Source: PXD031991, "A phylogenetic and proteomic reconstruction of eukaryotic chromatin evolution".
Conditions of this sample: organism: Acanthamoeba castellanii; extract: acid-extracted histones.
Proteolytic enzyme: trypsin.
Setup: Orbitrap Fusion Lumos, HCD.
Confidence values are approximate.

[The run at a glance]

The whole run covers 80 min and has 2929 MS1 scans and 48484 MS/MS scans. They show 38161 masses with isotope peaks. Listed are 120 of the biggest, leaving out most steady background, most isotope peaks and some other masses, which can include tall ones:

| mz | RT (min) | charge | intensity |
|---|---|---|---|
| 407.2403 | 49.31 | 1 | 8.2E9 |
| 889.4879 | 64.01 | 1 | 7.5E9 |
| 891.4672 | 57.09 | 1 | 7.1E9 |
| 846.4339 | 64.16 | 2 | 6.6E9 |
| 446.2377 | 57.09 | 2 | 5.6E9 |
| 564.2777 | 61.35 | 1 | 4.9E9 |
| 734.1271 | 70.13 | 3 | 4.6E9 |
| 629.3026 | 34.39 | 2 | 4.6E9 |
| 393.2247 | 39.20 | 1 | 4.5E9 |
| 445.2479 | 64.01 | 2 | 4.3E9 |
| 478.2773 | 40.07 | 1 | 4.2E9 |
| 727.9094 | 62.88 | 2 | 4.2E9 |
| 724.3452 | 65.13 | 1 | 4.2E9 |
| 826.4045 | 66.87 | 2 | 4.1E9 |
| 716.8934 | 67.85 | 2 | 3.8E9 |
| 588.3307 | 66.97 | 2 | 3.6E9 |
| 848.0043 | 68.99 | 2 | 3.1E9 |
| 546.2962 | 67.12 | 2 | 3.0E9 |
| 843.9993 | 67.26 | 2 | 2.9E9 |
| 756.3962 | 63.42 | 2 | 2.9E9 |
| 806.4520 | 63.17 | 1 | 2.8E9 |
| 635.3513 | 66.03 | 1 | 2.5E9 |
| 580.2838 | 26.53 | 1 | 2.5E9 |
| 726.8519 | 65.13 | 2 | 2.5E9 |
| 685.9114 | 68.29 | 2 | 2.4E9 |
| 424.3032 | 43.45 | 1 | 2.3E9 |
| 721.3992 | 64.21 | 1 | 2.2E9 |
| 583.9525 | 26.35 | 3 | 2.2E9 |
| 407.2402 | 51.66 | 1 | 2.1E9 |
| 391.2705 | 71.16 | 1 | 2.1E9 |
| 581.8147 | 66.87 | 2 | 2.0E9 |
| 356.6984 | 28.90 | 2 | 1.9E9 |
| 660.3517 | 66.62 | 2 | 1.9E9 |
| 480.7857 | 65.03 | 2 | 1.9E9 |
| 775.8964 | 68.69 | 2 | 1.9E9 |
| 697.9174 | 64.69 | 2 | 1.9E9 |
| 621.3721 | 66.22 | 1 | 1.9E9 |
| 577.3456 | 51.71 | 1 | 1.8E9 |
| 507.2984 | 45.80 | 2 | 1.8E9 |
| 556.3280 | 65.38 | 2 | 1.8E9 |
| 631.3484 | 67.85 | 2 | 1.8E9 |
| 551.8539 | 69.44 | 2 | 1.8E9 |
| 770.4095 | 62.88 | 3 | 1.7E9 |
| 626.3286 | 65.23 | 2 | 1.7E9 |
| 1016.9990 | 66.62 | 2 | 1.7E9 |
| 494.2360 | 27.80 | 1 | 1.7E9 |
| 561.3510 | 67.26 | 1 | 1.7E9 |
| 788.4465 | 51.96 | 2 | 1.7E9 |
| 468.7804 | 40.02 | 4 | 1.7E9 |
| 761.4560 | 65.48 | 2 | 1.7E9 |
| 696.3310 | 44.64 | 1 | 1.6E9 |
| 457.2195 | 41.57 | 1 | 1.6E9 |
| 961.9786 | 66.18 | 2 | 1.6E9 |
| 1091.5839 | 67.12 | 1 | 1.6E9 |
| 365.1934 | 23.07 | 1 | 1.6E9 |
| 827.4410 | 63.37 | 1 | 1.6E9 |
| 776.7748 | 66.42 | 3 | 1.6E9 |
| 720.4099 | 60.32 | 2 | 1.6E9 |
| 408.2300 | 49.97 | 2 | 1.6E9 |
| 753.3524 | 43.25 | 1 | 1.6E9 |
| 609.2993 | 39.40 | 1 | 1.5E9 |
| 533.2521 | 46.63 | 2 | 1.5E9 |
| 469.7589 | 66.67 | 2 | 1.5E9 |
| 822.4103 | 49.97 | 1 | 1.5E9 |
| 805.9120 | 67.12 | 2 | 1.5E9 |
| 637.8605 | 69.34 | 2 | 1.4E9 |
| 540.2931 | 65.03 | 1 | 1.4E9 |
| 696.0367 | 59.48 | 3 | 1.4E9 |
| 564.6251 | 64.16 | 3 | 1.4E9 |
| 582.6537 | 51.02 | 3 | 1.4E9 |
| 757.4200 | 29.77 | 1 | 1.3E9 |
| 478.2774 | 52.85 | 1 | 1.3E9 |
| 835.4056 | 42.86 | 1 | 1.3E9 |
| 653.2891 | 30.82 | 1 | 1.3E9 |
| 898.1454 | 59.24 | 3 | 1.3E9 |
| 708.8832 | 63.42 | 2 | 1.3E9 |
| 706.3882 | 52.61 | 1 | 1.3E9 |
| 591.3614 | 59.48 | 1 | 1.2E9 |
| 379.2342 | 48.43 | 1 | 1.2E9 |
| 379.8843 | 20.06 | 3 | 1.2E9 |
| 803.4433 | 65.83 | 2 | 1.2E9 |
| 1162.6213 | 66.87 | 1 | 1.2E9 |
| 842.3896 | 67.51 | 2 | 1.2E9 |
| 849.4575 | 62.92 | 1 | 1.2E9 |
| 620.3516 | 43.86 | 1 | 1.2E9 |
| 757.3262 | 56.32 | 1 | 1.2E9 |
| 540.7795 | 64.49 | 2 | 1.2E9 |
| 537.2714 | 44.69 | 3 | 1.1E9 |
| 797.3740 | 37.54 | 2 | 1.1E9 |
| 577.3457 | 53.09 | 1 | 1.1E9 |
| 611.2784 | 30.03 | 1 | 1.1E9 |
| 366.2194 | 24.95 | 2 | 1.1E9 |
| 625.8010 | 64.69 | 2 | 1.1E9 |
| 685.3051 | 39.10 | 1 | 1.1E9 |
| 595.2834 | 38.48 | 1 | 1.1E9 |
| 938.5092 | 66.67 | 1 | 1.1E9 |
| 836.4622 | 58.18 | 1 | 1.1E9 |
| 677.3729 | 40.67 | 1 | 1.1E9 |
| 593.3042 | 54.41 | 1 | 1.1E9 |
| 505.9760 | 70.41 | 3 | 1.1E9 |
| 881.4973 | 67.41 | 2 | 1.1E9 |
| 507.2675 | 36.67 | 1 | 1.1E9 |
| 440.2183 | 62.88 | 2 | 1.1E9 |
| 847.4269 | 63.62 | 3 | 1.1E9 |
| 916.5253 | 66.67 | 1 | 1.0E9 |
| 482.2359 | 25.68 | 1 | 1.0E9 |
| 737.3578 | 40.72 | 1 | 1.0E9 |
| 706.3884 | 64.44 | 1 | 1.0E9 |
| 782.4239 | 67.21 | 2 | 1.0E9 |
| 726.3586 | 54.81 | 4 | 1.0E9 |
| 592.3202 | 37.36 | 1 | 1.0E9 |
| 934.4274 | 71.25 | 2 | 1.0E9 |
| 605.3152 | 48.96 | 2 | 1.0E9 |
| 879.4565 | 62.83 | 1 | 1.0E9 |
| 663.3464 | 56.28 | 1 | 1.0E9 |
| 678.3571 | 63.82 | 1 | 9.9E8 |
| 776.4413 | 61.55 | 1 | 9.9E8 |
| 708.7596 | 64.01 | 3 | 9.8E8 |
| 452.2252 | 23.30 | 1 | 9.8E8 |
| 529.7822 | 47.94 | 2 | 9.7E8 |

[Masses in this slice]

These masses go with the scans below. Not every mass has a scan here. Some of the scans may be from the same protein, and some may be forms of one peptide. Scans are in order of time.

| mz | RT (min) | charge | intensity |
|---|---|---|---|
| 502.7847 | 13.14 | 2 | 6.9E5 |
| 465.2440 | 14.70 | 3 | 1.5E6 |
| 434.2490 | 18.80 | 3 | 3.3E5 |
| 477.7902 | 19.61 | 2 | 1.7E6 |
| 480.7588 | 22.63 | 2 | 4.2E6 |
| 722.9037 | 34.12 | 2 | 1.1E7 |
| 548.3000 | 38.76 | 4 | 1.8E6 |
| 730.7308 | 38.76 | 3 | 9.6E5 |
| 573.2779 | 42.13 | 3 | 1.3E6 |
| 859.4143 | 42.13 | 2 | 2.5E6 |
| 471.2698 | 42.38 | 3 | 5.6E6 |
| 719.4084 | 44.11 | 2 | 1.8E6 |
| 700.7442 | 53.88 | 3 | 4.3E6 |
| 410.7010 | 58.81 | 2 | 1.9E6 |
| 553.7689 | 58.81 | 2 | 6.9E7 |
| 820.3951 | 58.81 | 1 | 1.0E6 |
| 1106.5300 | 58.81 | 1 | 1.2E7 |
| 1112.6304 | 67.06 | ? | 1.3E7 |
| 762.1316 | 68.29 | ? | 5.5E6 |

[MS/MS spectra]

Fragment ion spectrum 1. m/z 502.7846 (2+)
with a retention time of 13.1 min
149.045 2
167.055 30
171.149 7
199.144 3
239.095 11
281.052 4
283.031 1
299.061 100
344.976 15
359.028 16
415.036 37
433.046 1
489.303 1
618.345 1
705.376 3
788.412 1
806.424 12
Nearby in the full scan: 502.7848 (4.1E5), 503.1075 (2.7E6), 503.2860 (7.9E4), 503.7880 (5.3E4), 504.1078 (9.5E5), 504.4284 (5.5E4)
Fragment annotation:
- 171.149: a2
- 199.144: b2
- 489.303: y4
- 618.345: y5
- 705.376: y6
- 788.412: y7-H2O
- 806.424: y7
Proposed peptides:
1. VVTSEGTK(+56.03)K - unlikely
Protein: Small ribosomal subunit protein eS19 (rps19e, A0A060HNG4, Nitrososphaera viennensis), if the peptide is right

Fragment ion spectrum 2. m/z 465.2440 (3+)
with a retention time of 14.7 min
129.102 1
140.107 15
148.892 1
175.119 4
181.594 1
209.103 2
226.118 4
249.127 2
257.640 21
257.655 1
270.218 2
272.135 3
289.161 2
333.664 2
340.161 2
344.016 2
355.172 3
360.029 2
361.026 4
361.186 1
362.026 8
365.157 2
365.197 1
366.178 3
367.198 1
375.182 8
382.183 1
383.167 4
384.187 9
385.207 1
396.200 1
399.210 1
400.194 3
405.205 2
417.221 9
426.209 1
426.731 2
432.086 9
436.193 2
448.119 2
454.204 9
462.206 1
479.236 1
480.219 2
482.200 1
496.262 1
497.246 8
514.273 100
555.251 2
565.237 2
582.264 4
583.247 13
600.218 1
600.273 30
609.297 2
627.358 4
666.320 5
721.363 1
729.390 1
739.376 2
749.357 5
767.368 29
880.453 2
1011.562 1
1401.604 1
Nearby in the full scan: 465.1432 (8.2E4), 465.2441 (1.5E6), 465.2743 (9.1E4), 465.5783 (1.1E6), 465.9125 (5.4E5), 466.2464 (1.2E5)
Fragment annotation:
- 175.119: y1
- 209.103: int HA
- 226.118: int PQ
- 249.127: y4-NH3 2+
- 257.640: y4 2+
- 272.135: y2-NH3
- 289.161: y2
- 340.161: int PQN
- 355.172: a4
- 365.157: b4-H2O
- 367.198: int AEK(+56.03)-H2O
- 375.182: b7-H2O 2+
- 383.167: b4
- 384.187: b7 2+
- 385.207: int AEK(+56.03)
- 399.210: y3-H2O
- 400.194: y3-NH3
- 417.221: y3
- 426.209: a5
- 436.193: b5-H2O
- 454.204: b5
- 496.262: y4-H2O
- 497.246: y4-NH3
- 514.273: y4
- 555.251: a6
- 565.237: b6-H2O
- 583.247: b6
- 627.358: y5
- 739.376: a7
- 749.357: b7-H2O
- 767.368: b7
- 880.453: b8
- 1011.562: y8
Proposed peptides:
1. TGSHAEK(+56.03)IPQNR - probable
Protein: Small ribosomal subunit protein eS19 (rps19e, A0A060HNG4, Nitrososphaera viennensis)

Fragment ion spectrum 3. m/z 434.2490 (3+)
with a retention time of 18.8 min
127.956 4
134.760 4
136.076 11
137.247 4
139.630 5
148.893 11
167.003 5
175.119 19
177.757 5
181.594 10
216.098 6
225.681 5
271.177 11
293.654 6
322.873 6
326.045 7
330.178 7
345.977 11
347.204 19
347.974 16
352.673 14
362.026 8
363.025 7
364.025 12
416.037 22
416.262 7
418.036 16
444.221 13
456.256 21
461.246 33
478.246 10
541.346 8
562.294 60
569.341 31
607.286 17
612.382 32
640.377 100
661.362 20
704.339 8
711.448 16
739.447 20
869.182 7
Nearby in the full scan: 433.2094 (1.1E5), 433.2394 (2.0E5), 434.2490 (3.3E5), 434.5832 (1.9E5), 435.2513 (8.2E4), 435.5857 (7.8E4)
Fragment annotation:
- 175.119: y1
- 216.098: int TN
- 330.178: y3-NH3
- 347.204: y3
- 444.221: y4-NH3
- 456.256: b3
- 461.246: y4
- 541.346: a4
- 562.294: y5
- 569.341: b4
- 612.382: a5
- 640.377: b5
- 661.362: y6
- 711.448: a6
- 739.447: b6
Proposed peptides:
1. K(+56.03)RDLAVTNTAR - probable
Protein: Large ribosomal subunit protein uL6 (rpl6p, A0A060HGG4, Nitrososphaera viennensis)

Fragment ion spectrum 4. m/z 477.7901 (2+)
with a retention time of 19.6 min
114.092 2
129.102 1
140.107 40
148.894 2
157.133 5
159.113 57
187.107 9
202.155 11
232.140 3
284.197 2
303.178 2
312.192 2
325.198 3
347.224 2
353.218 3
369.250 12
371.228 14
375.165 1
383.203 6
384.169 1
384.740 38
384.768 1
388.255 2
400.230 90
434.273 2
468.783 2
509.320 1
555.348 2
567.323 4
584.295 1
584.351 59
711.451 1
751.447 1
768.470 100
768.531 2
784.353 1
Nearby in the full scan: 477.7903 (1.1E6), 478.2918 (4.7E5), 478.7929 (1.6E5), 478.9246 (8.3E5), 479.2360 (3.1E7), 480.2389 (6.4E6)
Fragment annotation:
- 159.113: a2
- 187.107: b2
- 232.140: y2
- 284.197: int VK(+56.03)
- 303.178: y3
- 325.198: int PAR
- 353.218: b3-H2O
- 369.250: int K(+56.03)K(+56.03)
- 371.228: b3
- 383.203: y4-NH3
- 384.740: y6 2+
- 400.230: y4
- 434.273: y7 2+
- 468.783: parent-H2O 2+
- 509.320: int K(+56.03)PAR
- 555.348: b4
- 567.323: y5-NH3
- 584.351: y5
- 751.447: y6-NH3
- 768.470: y6
Proposed peptides:
1. SVK(+56.03)K(+56.03)PARG - probable
Protein: Uncharacterized protein (NVIE_021810, A0A060HSL5, Nitrososphaera viennensis)

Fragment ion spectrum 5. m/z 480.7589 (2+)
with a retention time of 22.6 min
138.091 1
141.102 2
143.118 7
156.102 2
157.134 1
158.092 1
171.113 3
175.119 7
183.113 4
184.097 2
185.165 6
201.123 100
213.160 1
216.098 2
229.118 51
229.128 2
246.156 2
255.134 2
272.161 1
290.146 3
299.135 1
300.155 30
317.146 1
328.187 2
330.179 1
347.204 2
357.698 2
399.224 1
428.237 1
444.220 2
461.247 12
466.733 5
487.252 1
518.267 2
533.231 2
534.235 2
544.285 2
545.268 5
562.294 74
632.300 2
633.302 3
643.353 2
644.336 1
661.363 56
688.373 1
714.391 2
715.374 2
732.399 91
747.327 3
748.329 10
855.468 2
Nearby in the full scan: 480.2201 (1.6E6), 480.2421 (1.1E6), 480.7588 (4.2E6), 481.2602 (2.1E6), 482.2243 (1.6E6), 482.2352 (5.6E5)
Relative to scan 3, this peptide measures about 340.22 Da lighter. Shared peaks include scan 3's y1, y3, y4, y5 and y6. Moved by the same mass: that scan's b4 to 229.118 (b2 here), b5 to 300.155 (b3 here), b6 to 399.224 (b4 here).
Fragment annotation:
- 143.118: int AV-CO
- 158.092: y1-NH3
- 171.113: int AV
- 175.119: y1
- 201.123: a2
- 216.098: int TN
- 229.118: b2
- 229.128: y2-NH3
- 246.156: y2
- 272.161: a3
- 299.135: int TNT-H2O
- 300.155: b3
- 317.146: int TNT
- 330.179: y3-NH3
- 347.204: y3
- 357.698: y7-H2O 2+
- 399.224: b4
- 444.220: y4-NH3
- 461.247: y4
- 544.285: y5-H2O
- 545.268: y5-NH3
- 562.294: y5
- 643.353: y6-H2O
- 644.336: y6-NH3
- 661.363: y6
- 714.391: y7-H2O
- 732.399: y7
Proposed peptides:
1. DLAVTNTAR - confident
Protein: Large ribosomal subunit protein uL6 (rpl6p, A0A060HGG4, Nitrososphaera viennensis)

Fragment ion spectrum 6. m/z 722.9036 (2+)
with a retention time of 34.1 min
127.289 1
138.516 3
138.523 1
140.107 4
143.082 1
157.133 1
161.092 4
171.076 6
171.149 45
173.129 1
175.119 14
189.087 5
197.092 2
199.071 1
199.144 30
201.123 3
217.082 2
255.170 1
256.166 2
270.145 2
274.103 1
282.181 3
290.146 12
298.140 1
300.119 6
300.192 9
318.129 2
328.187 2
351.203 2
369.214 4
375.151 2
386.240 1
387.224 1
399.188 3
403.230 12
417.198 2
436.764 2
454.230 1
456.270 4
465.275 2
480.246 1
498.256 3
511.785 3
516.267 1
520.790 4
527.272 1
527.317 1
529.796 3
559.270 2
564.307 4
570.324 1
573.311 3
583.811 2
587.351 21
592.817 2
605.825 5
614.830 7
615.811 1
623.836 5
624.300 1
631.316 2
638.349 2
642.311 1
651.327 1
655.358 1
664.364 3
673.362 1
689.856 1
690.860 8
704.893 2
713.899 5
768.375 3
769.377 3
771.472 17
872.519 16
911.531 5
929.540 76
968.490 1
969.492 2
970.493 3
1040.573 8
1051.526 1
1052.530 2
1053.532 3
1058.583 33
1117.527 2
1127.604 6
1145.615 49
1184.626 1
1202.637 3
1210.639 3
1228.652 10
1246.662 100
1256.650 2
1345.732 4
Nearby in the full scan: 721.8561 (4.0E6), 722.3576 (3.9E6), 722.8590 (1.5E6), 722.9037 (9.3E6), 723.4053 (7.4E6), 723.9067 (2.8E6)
Fragment annotation:
- 161.092: int TS-CO
- 171.076: int TS-H2O
- 171.149: a2
- 173.129: int VT-CO
- 175.119: y1
- 189.087: int TS
- 199.071: int SE-H2O
- 199.144: b2
- 201.123: int VT
- 217.082: int SE
- 274.103: int SEG
- 282.181: b3-H2O
- 290.146: y2
- 300.119: int TSE-H2O
- 300.192: b3
- 318.129: int TSE
- 369.214: b4-H2O
- 375.151: int TSEG
- 387.224: b4
- 403.230: y3
- 417.198: int VTSE
- 436.764: y6 2+
- 456.270: y7-H2O 2+
- 465.275: y7 2+
- 498.256: b5-H2O
- 516.267: b5
- 520.790: y8-H2O 2+
- 527.317: int GTK(+56.03)K(+56.03)
- 529.796: y8 2+
- 564.307: y9-H2O 2+
- 570.324: y4-NH3
- 573.311: y9 2+
- 587.351: y4
- 614.830: y10-H2O 2+
- 623.836: y10 2+
- 664.364: y11-H2O 2+
- 713.899: parent-H2O 2+
- 771.472: y5
- 872.519: y6
- 911.531: y7-H2O
- 929.540: y7
- 1040.573: y8-H2O
- 1058.583: y8
- 1127.604: y9-H2O
- 1145.615: y9
- 1228.652: y10-H2O
- 1246.662: y10
- 1345.732: y11
Proposed peptides:
1. VVTSEGTK(+56.03)K(+56.03)LDR - probable
Protein: Small ribosomal subunit protein eS19 (rps19e, A0A060HNG4, Nitrososphaera viennensis)

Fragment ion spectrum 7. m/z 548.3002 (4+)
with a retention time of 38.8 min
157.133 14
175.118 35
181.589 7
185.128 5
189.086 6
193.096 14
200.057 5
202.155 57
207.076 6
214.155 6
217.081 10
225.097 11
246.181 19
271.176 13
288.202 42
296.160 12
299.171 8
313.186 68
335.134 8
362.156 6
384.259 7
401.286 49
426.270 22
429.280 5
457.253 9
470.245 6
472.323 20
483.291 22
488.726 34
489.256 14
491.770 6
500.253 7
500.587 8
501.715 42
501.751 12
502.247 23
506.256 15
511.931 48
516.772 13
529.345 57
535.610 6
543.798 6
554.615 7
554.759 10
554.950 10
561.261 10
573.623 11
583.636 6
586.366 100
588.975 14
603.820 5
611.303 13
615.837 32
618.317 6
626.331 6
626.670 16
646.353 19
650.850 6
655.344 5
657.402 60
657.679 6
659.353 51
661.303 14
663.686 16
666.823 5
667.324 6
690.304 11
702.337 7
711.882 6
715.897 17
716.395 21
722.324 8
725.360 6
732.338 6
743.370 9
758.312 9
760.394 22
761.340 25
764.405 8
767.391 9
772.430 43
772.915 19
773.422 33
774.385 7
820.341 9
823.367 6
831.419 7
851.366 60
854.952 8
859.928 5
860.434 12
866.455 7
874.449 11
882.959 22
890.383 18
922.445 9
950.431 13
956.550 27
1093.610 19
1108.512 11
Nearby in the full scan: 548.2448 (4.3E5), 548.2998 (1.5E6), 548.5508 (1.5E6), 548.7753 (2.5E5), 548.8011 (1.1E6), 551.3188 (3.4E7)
Fragment annotation:
- 157.133: a1
- 175.118: y1
- 185.128: int AI
- 225.097: int SH
- 271.176: y2-NH3
- 288.202: y2
- 296.160: b2-NH3
- 299.171: int QIG
- 313.186: b2
- 335.134: int GYN
- 362.156: int SHH
- 384.259: y3-NH3
- 401.286: y3
- 426.270: b3
- 472.323: y4
- 483.291: b4
- 511.931: b12 3+
- 529.345: y5
- 535.610: b13 3+
- 543.798: parent-H2O 4+
- 554.615: b14 3+
- 554.950: b14 3+ isotope
- 573.623: b15 3+
- 586.366: y6
- 588.975: y16 3+
- 615.837: y11 2+
- 626.670: y17 3+
- 646.353: b5
- 657.402: y7
- 659.353: y12 2+
- 715.897: y13 2+
- 716.395: y13 2+ isotope
- 743.370: b6-NH3
- 760.394: b6
- 764.405: y14-NH3 2+
- 767.391: b12 2+
- 772.430: y8
- 772.915: y14 2+
- 773.422: y14 2+ isotope
- 831.419: b14 2+
- 859.928: b15 2+
- 874.449: y16-NH3 2+
- 882.959: y16 2+
- 956.550: y9
- 1093.610: y10
Proposed peptides:
1. K(+56.03)QIGYNLSHHK(+56.03)DAGGAIIR - likely
2. (+56.03)-KQIGYNLSHHK(+56.03)DAGGAIIR - unlikely
Protein: Small ribosomal subunit protein eS19 (rps19e, A0A060HNG4, Nitrososphaera viennensis)

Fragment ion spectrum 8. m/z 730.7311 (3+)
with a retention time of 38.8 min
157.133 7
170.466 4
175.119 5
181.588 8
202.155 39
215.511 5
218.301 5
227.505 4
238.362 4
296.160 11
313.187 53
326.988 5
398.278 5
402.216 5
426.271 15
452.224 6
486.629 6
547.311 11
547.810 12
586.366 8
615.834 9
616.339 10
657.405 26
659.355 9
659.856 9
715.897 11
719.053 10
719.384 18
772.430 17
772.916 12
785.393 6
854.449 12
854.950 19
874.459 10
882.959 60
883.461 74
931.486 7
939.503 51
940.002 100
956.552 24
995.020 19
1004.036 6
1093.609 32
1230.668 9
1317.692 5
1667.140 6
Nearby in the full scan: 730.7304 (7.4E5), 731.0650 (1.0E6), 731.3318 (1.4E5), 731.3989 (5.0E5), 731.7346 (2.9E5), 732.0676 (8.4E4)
Fragment annotation:
- 157.133: a1
- 175.119: y1
- 296.160: b2-NH3
- 313.187: b2
- 398.278: a3
- 426.271: b3
- 452.224: int NLSH
- 547.311: y10 2+
- 547.810: y10 2+ isotope
- 586.366: y6
- 615.834: y11 2+
- 616.339: y11 2+ isotope
- 657.405: y7
- 659.355: y12 2+
- 659.856: y12 2+ isotope
- 715.897: y13 2+
- 772.430: y8
- 772.916: y14 2+
- 854.449: y15 2+
- 854.950: y15 2+ isotope
- 882.959: y16 2+
- 883.461: y16 2+ isotope
- 939.503: y17 2+
- 940.002: y17 2+ isotope
- 956.552: y9
- 995.020: y18-NH3 2+
- 1093.609: y10
- 1230.668: y11
- 1317.692: y12
Proposed peptides:
1. K(+56.03)QIGYNLSHHK(+56.03)DAGGAIIR - probable
Protein: Small ribosomal subunit protein eS19 (rps19e, A0A060HNG4, Nitrososphaera viennensis)

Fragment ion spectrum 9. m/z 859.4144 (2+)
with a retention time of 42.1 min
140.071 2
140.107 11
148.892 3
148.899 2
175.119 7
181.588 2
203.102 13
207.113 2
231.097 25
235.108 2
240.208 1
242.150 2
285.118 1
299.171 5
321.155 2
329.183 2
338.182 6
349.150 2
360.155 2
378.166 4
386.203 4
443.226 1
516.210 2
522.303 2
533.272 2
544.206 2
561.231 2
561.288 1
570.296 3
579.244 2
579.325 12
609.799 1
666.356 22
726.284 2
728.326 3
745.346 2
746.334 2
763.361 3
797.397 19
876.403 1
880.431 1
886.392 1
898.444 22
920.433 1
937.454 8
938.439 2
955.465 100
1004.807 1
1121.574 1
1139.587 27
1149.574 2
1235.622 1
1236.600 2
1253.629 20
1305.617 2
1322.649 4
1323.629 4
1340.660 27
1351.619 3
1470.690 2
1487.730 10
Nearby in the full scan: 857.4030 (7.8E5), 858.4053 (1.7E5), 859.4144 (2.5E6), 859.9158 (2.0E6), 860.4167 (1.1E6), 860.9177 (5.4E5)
Fragment annotation:
- 175.119: y1
- 203.102: a2
- 207.113: int FS-CO
- 231.097: b2
- 235.108: int FS
- 242.150: int K(+56.03)G
- 299.171: int NK(+56.03)
- 321.155: y2-NH3
- 329.183: int SGK(+56.03)
- 338.182: y2
- 349.150: int FSN
- 360.155: b3-H2O
- 378.166: b3
- 386.203: int SNK(+56.03)
- 443.226: int SNK(+56.03)G
- 522.303: y3
- 533.272: int FSNK(+56.03)
- 561.231: b5-H2O
- 561.288: y9-H2O 2+
- 570.296: y9 2+
- 579.244: b5
- 579.325: y4
- 666.356: y5
- 745.346: b6-H2O
- 746.334: b6-NH3
- 763.361: b6
- 797.397: y6
- 880.431: y7-H2O
- 898.444: y7
- 937.454: y8-H2O
- 938.439: y8-NH3
- 955.465: y8
- 1121.574: y9-H2O
- 1139.587: y9
- 1235.622: y10-H2O
- 1236.600: y10-NH3
- 1253.629: y10
- 1322.649: y11-H2O
- 1323.629: y11-NH3
- 1340.660: y11
- 1470.690: y12-NH3
- 1487.730: y12
Proposed peptides:
1. TEFSNK(+56.03)GTMSGK(+56.03)YR - probable
Protein: Uncharacterized protein (NVIE_026960, A0A060HND6, Nitrososphaera viennensis)

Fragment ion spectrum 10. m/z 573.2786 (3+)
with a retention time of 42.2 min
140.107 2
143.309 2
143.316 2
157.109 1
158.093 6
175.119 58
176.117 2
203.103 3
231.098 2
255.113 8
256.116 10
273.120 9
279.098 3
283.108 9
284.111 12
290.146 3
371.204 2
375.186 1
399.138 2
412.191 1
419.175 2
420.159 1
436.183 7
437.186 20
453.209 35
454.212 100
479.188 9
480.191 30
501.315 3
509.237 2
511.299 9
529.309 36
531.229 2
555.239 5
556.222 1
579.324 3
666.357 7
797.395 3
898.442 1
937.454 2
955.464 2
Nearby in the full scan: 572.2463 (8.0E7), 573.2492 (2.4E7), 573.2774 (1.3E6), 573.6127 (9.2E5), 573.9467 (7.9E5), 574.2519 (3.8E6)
The same neutral mass as scan 9, in a different charge state and at about the same time. Shared peaks include scan 9's b2, y1, y4, y5, y6, y7 and y8.
Fragment annotation:
- 157.109: y1-H2O
- 158.093: y1-NH3
- 175.119: y1
- 203.103: a2
- 231.098: b2
- 579.324: y4
- 666.357: y5
- 797.395: y6
- 898.442: y7
- 937.454: y8-H2O
- 955.464: y8
Proposed peptides:
1. TEFSNK(+56.03)GTMSGK(+56.03)YR - probable
Protein: Uncharacterized protein (NVIE_026960, A0A060HND6, Nitrososphaera viennensis)

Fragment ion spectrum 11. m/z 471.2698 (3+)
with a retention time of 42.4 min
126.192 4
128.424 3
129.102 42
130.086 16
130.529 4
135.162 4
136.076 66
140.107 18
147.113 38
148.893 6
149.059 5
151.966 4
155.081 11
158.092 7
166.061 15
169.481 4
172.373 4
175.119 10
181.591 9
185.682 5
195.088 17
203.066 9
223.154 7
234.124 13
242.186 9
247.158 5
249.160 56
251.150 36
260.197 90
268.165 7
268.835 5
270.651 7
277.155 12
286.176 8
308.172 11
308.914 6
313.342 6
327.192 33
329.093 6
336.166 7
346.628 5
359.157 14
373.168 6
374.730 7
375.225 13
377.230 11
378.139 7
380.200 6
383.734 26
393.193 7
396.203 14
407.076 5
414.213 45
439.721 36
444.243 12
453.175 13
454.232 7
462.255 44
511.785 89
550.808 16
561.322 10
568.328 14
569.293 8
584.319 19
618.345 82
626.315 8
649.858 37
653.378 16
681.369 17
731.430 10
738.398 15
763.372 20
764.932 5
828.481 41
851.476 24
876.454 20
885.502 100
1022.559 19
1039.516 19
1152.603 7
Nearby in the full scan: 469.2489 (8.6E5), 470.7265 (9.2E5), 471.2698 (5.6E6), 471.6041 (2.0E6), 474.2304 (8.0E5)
Fragment annotation:
- 129.102: y1-H2O
- 130.086: y1-NH3
- 136.076: Imm-Y
- 147.113: y1
- 155.081: int GP
- 195.088: int HG
- 203.066: int SD
- 223.154: int LH-CO
- 242.186: y2-H2O
- 249.160: a2
- 251.150: int LH
- 260.197: y2
- 268.165: int GPI
- 277.155: b2
- 308.172: int LHG
- 359.157: int GVSD
- 375.225: y3
- 414.213: int YLH
- 444.243: y4-H2O
- 462.255: y4
- 511.785: y10 2+
- 561.322: y5
- 568.328: y11 2+
- 569.293: int PIGVSD
- 584.319: b5
- 618.345: y6
- 649.858: y12 2+
- 653.378: a6
- 681.369: b6
- 731.430: y7
- 828.481: y8
- 851.476: b8
- 885.502: y9
- 1022.559: y10
- 1152.603: b11
Proposed peptides:
1. IYLHGPIGVSDLK - confident
Protein: Small ribosomal subunit protein eS19 (rps19e, A0A060HNG4, Nitrososphaera viennensis)

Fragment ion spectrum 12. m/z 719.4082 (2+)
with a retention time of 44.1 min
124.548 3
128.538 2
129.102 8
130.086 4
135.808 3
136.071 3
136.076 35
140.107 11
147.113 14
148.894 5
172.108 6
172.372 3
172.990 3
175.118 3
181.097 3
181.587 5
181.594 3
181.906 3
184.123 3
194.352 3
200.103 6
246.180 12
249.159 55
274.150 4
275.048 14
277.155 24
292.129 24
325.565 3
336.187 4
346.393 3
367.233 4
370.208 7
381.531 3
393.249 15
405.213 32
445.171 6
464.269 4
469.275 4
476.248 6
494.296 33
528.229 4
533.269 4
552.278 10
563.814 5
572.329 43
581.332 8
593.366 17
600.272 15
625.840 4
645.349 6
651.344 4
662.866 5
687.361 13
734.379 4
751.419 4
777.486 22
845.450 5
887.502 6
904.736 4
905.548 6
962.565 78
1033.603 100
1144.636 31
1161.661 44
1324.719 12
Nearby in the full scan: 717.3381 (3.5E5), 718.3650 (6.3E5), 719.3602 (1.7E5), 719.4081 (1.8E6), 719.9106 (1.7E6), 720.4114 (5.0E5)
Fragment annotation:
- 129.102: y1-H2O
- 130.086: y1-NH3
- 136.076: Imm-Y
- 147.113: y1
- 172.108: int QA-CO
- 200.103: int QA
- 246.180: y2
- 249.159: a2
- 277.155: b2
- 292.129: int YQ
- 370.208: int GQK(+56.03)
- 393.249: y3
- 405.213: b3
- 469.275: int GQK(+56.03)V
- 476.248: b4
- 494.296: y4
- 533.269: b5
- 572.329: y10-H2O 2+
- 581.332: y10 2+
- 593.366: y5
- 662.866: y11 2+
- 777.486: y6
- 845.450: b7
- 905.548: y7
- 962.565: y8
- 1033.603: y9
- 1144.636: y10-NH3
- 1161.661: y10
- 1324.719: y11
Proposed peptides:
1. IYQAGQK(+56.03)VTFVK - probable
Protein: Uncharacterized protein (NVIE_021810, A0A060HSL5, Nitrososphaera viennensis)

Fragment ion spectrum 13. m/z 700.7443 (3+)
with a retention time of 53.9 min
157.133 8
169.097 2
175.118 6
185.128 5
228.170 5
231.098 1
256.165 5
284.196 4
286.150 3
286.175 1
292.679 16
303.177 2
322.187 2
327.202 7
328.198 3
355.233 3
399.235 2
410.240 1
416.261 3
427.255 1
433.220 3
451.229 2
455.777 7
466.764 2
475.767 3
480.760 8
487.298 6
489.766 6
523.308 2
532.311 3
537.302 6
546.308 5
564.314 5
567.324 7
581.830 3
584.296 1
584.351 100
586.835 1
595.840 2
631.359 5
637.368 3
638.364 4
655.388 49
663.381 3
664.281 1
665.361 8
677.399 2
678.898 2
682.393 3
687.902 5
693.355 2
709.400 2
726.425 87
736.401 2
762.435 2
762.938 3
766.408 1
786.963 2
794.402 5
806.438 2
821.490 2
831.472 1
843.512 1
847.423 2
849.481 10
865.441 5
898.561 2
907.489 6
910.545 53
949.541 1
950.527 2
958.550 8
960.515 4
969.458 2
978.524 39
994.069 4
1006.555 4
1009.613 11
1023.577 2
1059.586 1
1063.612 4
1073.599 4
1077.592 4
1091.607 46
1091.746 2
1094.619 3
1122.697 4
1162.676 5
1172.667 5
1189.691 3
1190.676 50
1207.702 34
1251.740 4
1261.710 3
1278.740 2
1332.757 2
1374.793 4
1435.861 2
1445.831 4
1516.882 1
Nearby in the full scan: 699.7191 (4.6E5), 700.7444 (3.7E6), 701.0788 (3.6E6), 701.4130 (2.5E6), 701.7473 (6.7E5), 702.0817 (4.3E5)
Fragment annotation:
- 157.133: a2
- 169.097: int AP
- 175.118: y1
- 185.128: b2
- 228.170: int K(+56.03)A-CO
- 231.098: int TE
- 256.165: int K(+56.03)A
- 284.196: int VK(+56.03)
- 286.150: y2-NH3
- 286.175: b3
- 292.679: y5 2+
- 303.177: y2
- 322.187: int HK(+56.03)
- 327.202: int K(+56.03)AA
- 328.198: y6 2+
- 355.233: int VK(+56.03)A
- 399.235: y3-NH3
- 410.240: int PALQ
- 416.261: y3
- 427.255: int K(+56.03)EL
- 433.220: int HK(+56.03)E-H2O
- 451.229: int HK(+56.03)E
- 455.777: y8 2+
- 480.760: b8-H2O 2+
- 487.298: y4
- 489.766: b8 2+
- 537.302: b9-H2O 2+
- 546.308: b9 2+
- 564.314: int EIHK(+56.03)
- 567.324: y5-NH3
- 584.351: y5
- 586.835: b10-H2O 2+
- 595.840: b10 2+
- 637.368: a6
- 638.364: y6-NH3
- 655.388: y6
- 665.361: b6
- 678.898: b11-H2O 2+
- 687.902: b11 2+
- 709.400: y7-NH3
- 726.425: y7
- 786.963: y13 2+
- 821.490: a7
- 831.472: b7-H2O
- 843.512: y14 2+
- 849.481: b7
- 910.545: y8
- 949.541: y16-H2O 2+
- 950.527: a8
- 958.550: y16 2+
- 960.515: b8-H2O
- 978.524: b8
- 994.069: y17 2+
- 1009.613: y9
- 1063.612: a9
- 1073.599: b9-H2O
- 1091.607: b9
- 1122.697: y10
- 1162.676: a10
- 1172.667: b10-H2O
- 1190.676: b10
- 1251.740: y11
- 1374.793: b11
- 1435.861: y12
- 1445.831: b12
- 1516.882: b13
Proposed peptides:
1. LATEIHK(+56.03)ELVK(+56.03)AAPALQR - probable
Protein: Small ribosomal subunit protein eS19 (rps19e, A0A060HNG4, Nitrososphaera viennensis)

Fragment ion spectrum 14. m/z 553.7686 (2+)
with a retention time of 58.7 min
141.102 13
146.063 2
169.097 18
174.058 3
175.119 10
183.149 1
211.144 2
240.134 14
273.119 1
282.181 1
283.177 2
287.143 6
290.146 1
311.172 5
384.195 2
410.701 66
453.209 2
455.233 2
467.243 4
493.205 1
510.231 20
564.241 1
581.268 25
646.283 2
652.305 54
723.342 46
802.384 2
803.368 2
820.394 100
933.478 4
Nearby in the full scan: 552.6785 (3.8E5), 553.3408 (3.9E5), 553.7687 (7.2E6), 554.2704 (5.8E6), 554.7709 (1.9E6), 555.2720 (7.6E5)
Fragment annotation:
- 141.102: int PA-CO
- 146.063: a1
- 169.097: int PA
- 174.058: b1
- 175.119: y1
- 183.149: int LP-CO
- 211.144: int LP
- 240.134: int PAA
- 273.119: y2-NH3
- 282.181: int LPA
- 287.143: b2
- 290.146: y2
- 311.172: int PAAA
- 384.195: b3
- 410.701: y8 2+
- 453.209: y3
- 455.233: b4
- 467.243: y9 2+
- 493.205: y4-NH3
- 510.231: y4
- 564.241: y5-NH3
- 581.268: y5
- 652.305: y6
- 723.342: y7
- 802.384: y8-H2O
- 803.368: y8-NH3
- 820.394: y8
- 933.478: y9
Proposed peptides:
1. (+42.01)-MLPAAAGYDR - confident
Protein: Proteasome subunit alpha (psmA1, A0A060HMB0, Nitrososphaera viennensis)

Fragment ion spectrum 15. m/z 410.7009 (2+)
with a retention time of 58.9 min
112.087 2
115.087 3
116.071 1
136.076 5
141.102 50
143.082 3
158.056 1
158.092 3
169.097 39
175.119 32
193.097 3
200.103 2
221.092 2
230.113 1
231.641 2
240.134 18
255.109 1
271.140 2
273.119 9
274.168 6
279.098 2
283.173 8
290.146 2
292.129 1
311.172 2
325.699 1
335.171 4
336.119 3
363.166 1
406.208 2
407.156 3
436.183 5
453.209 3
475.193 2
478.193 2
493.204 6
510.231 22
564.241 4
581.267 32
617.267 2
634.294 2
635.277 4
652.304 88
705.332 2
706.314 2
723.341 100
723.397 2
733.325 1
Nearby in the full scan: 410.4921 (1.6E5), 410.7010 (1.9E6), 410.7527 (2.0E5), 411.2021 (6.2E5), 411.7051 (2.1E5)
Compared with scan 14, this peptide measures about 286.14 Da lighter. The two peak together, so the shorter may have broken off the longer in the ion source. Recurring here: that scan's y1, y2, y3, y4, y5, y6 and y7. Shifted by that mass: scan 14's b4 to 169.097 (b2 here).
Fragment annotation:
- 112.087: Imm-R-NH3
- 115.087: int AA-CO
- 136.076: Imm-Y
- 141.102: a2
- 143.082: int AA
- 158.092: y1-NH3
- 169.097: b2
- 175.119: y1
- 193.097: int GY-CO
- 200.103: int AAG
- 221.092: int GY
- 240.134: b3
- 271.140: int AAAG
- 273.119: y2-NH3
- 279.098: int YD
- 290.146: y2
- 292.129: int AGY
- 311.172: b4
- 336.119: int GYD
- 363.166: int AAGY
- 407.156: int AGYD
- 436.183: y3-NH3
- 453.209: y3
- 493.204: y4-NH3
- 510.231: y4
- 564.241: y5-NH3
- 581.267: y5
- 634.294: y6-H2O
- 635.277: y6-NH3
- 652.304: y6
- 705.332: y7-H2O
- 706.314: y7-NH3
- 723.341: y7
Proposed peptides:
1. PAAAGYDR - confident
Protein: Proteasome subunit alpha (psmA1, A0A060HMB0, Nitrososphaera viennensis)

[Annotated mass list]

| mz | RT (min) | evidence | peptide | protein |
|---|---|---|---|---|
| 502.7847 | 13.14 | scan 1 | VVTSEGTK(+56.03)K (only a guess) | rps19e, if the peptide is right |
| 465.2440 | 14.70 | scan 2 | TGSHAEK(+56.03)IPQNR | rps19e |
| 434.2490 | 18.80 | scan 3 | K(+56.03)RDLAVTNTAR | rpl6p |
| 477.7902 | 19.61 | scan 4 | SVK(+56.03)K(+56.03)PARG | Uncharacterized protein (A0A060HSL5) |
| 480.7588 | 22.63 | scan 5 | DLAVTNTAR | rpl6p |
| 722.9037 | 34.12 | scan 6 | VVTSEGTK(+56.03)K(+56.03)LDR | rps19e |
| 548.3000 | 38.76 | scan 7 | K(+56.03)QIGYNLSHHK(+56.03)DAGGAIIR (site uncertain) | rps19e |
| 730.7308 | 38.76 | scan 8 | K(+56.03)QIGYNLSHHK(+56.03)DAGGAIIR | rps19e |
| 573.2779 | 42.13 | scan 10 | TEFSNK(+56.03)GTMSGK(+56.03)YR | Uncharacterized protein (A0A060HND6) |
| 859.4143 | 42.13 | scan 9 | TEFSNK(+56.03)GTMSGK(+56.03)YR | Uncharacterized protein (A0A060HND6) |
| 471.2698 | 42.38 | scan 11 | IYLHGPIGVSDLK | rps19e |
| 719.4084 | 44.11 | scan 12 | IYQAGQK(+56.03)VTFVK | Uncharacterized protein (A0A060HSL5) |
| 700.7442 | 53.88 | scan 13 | LATEIHK(+56.03)ELVK(+56.03)AAPALQR | rps19e |
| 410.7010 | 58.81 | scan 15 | PAAAGYDR | psmA1 |
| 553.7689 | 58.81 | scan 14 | (+42.01)-MLPAAAGYDR | psmA1 |
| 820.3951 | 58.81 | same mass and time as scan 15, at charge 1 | PAAAGYDR | psmA1 |
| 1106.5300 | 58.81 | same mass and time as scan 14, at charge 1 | (+42.01)-MLPAAAGYDR | psmA1 |
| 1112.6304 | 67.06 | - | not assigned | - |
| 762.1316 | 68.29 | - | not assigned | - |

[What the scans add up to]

- Scans 2, 6, 7, 8, 11 and 13: 5 peptides of Small ribosomal subunit protein eS19 (rps19e, A0A060HNG4, Nitrososphaera viennensis). These scans cover residues 37-48, 62-74, 81-99 and 120-149 of its 151 residues. Scan 1 may belong here too.
- Scans 3 and 5: 2 peptides of Large ribosomal subunit protein uL6 (rpl6p, A0A060HGG4, Nitrososphaera viennensis). These scans cover residues 67-77 of its 187 residues.
- Scans 4 and 12: 2 peptides of Uncharacterized protein (NVIE_021810, A0A060HSL5, Nitrososphaera viennensis). These scans cover residues 17-28 and 222-229 of its 229 residues.
- Scans 14 and 15: 2 peptides of Proteasome subunit alpha (psmA1, A0A060HMB0, Nitrososphaera viennensis). These scans cover residues 1-10 of its 245 residues.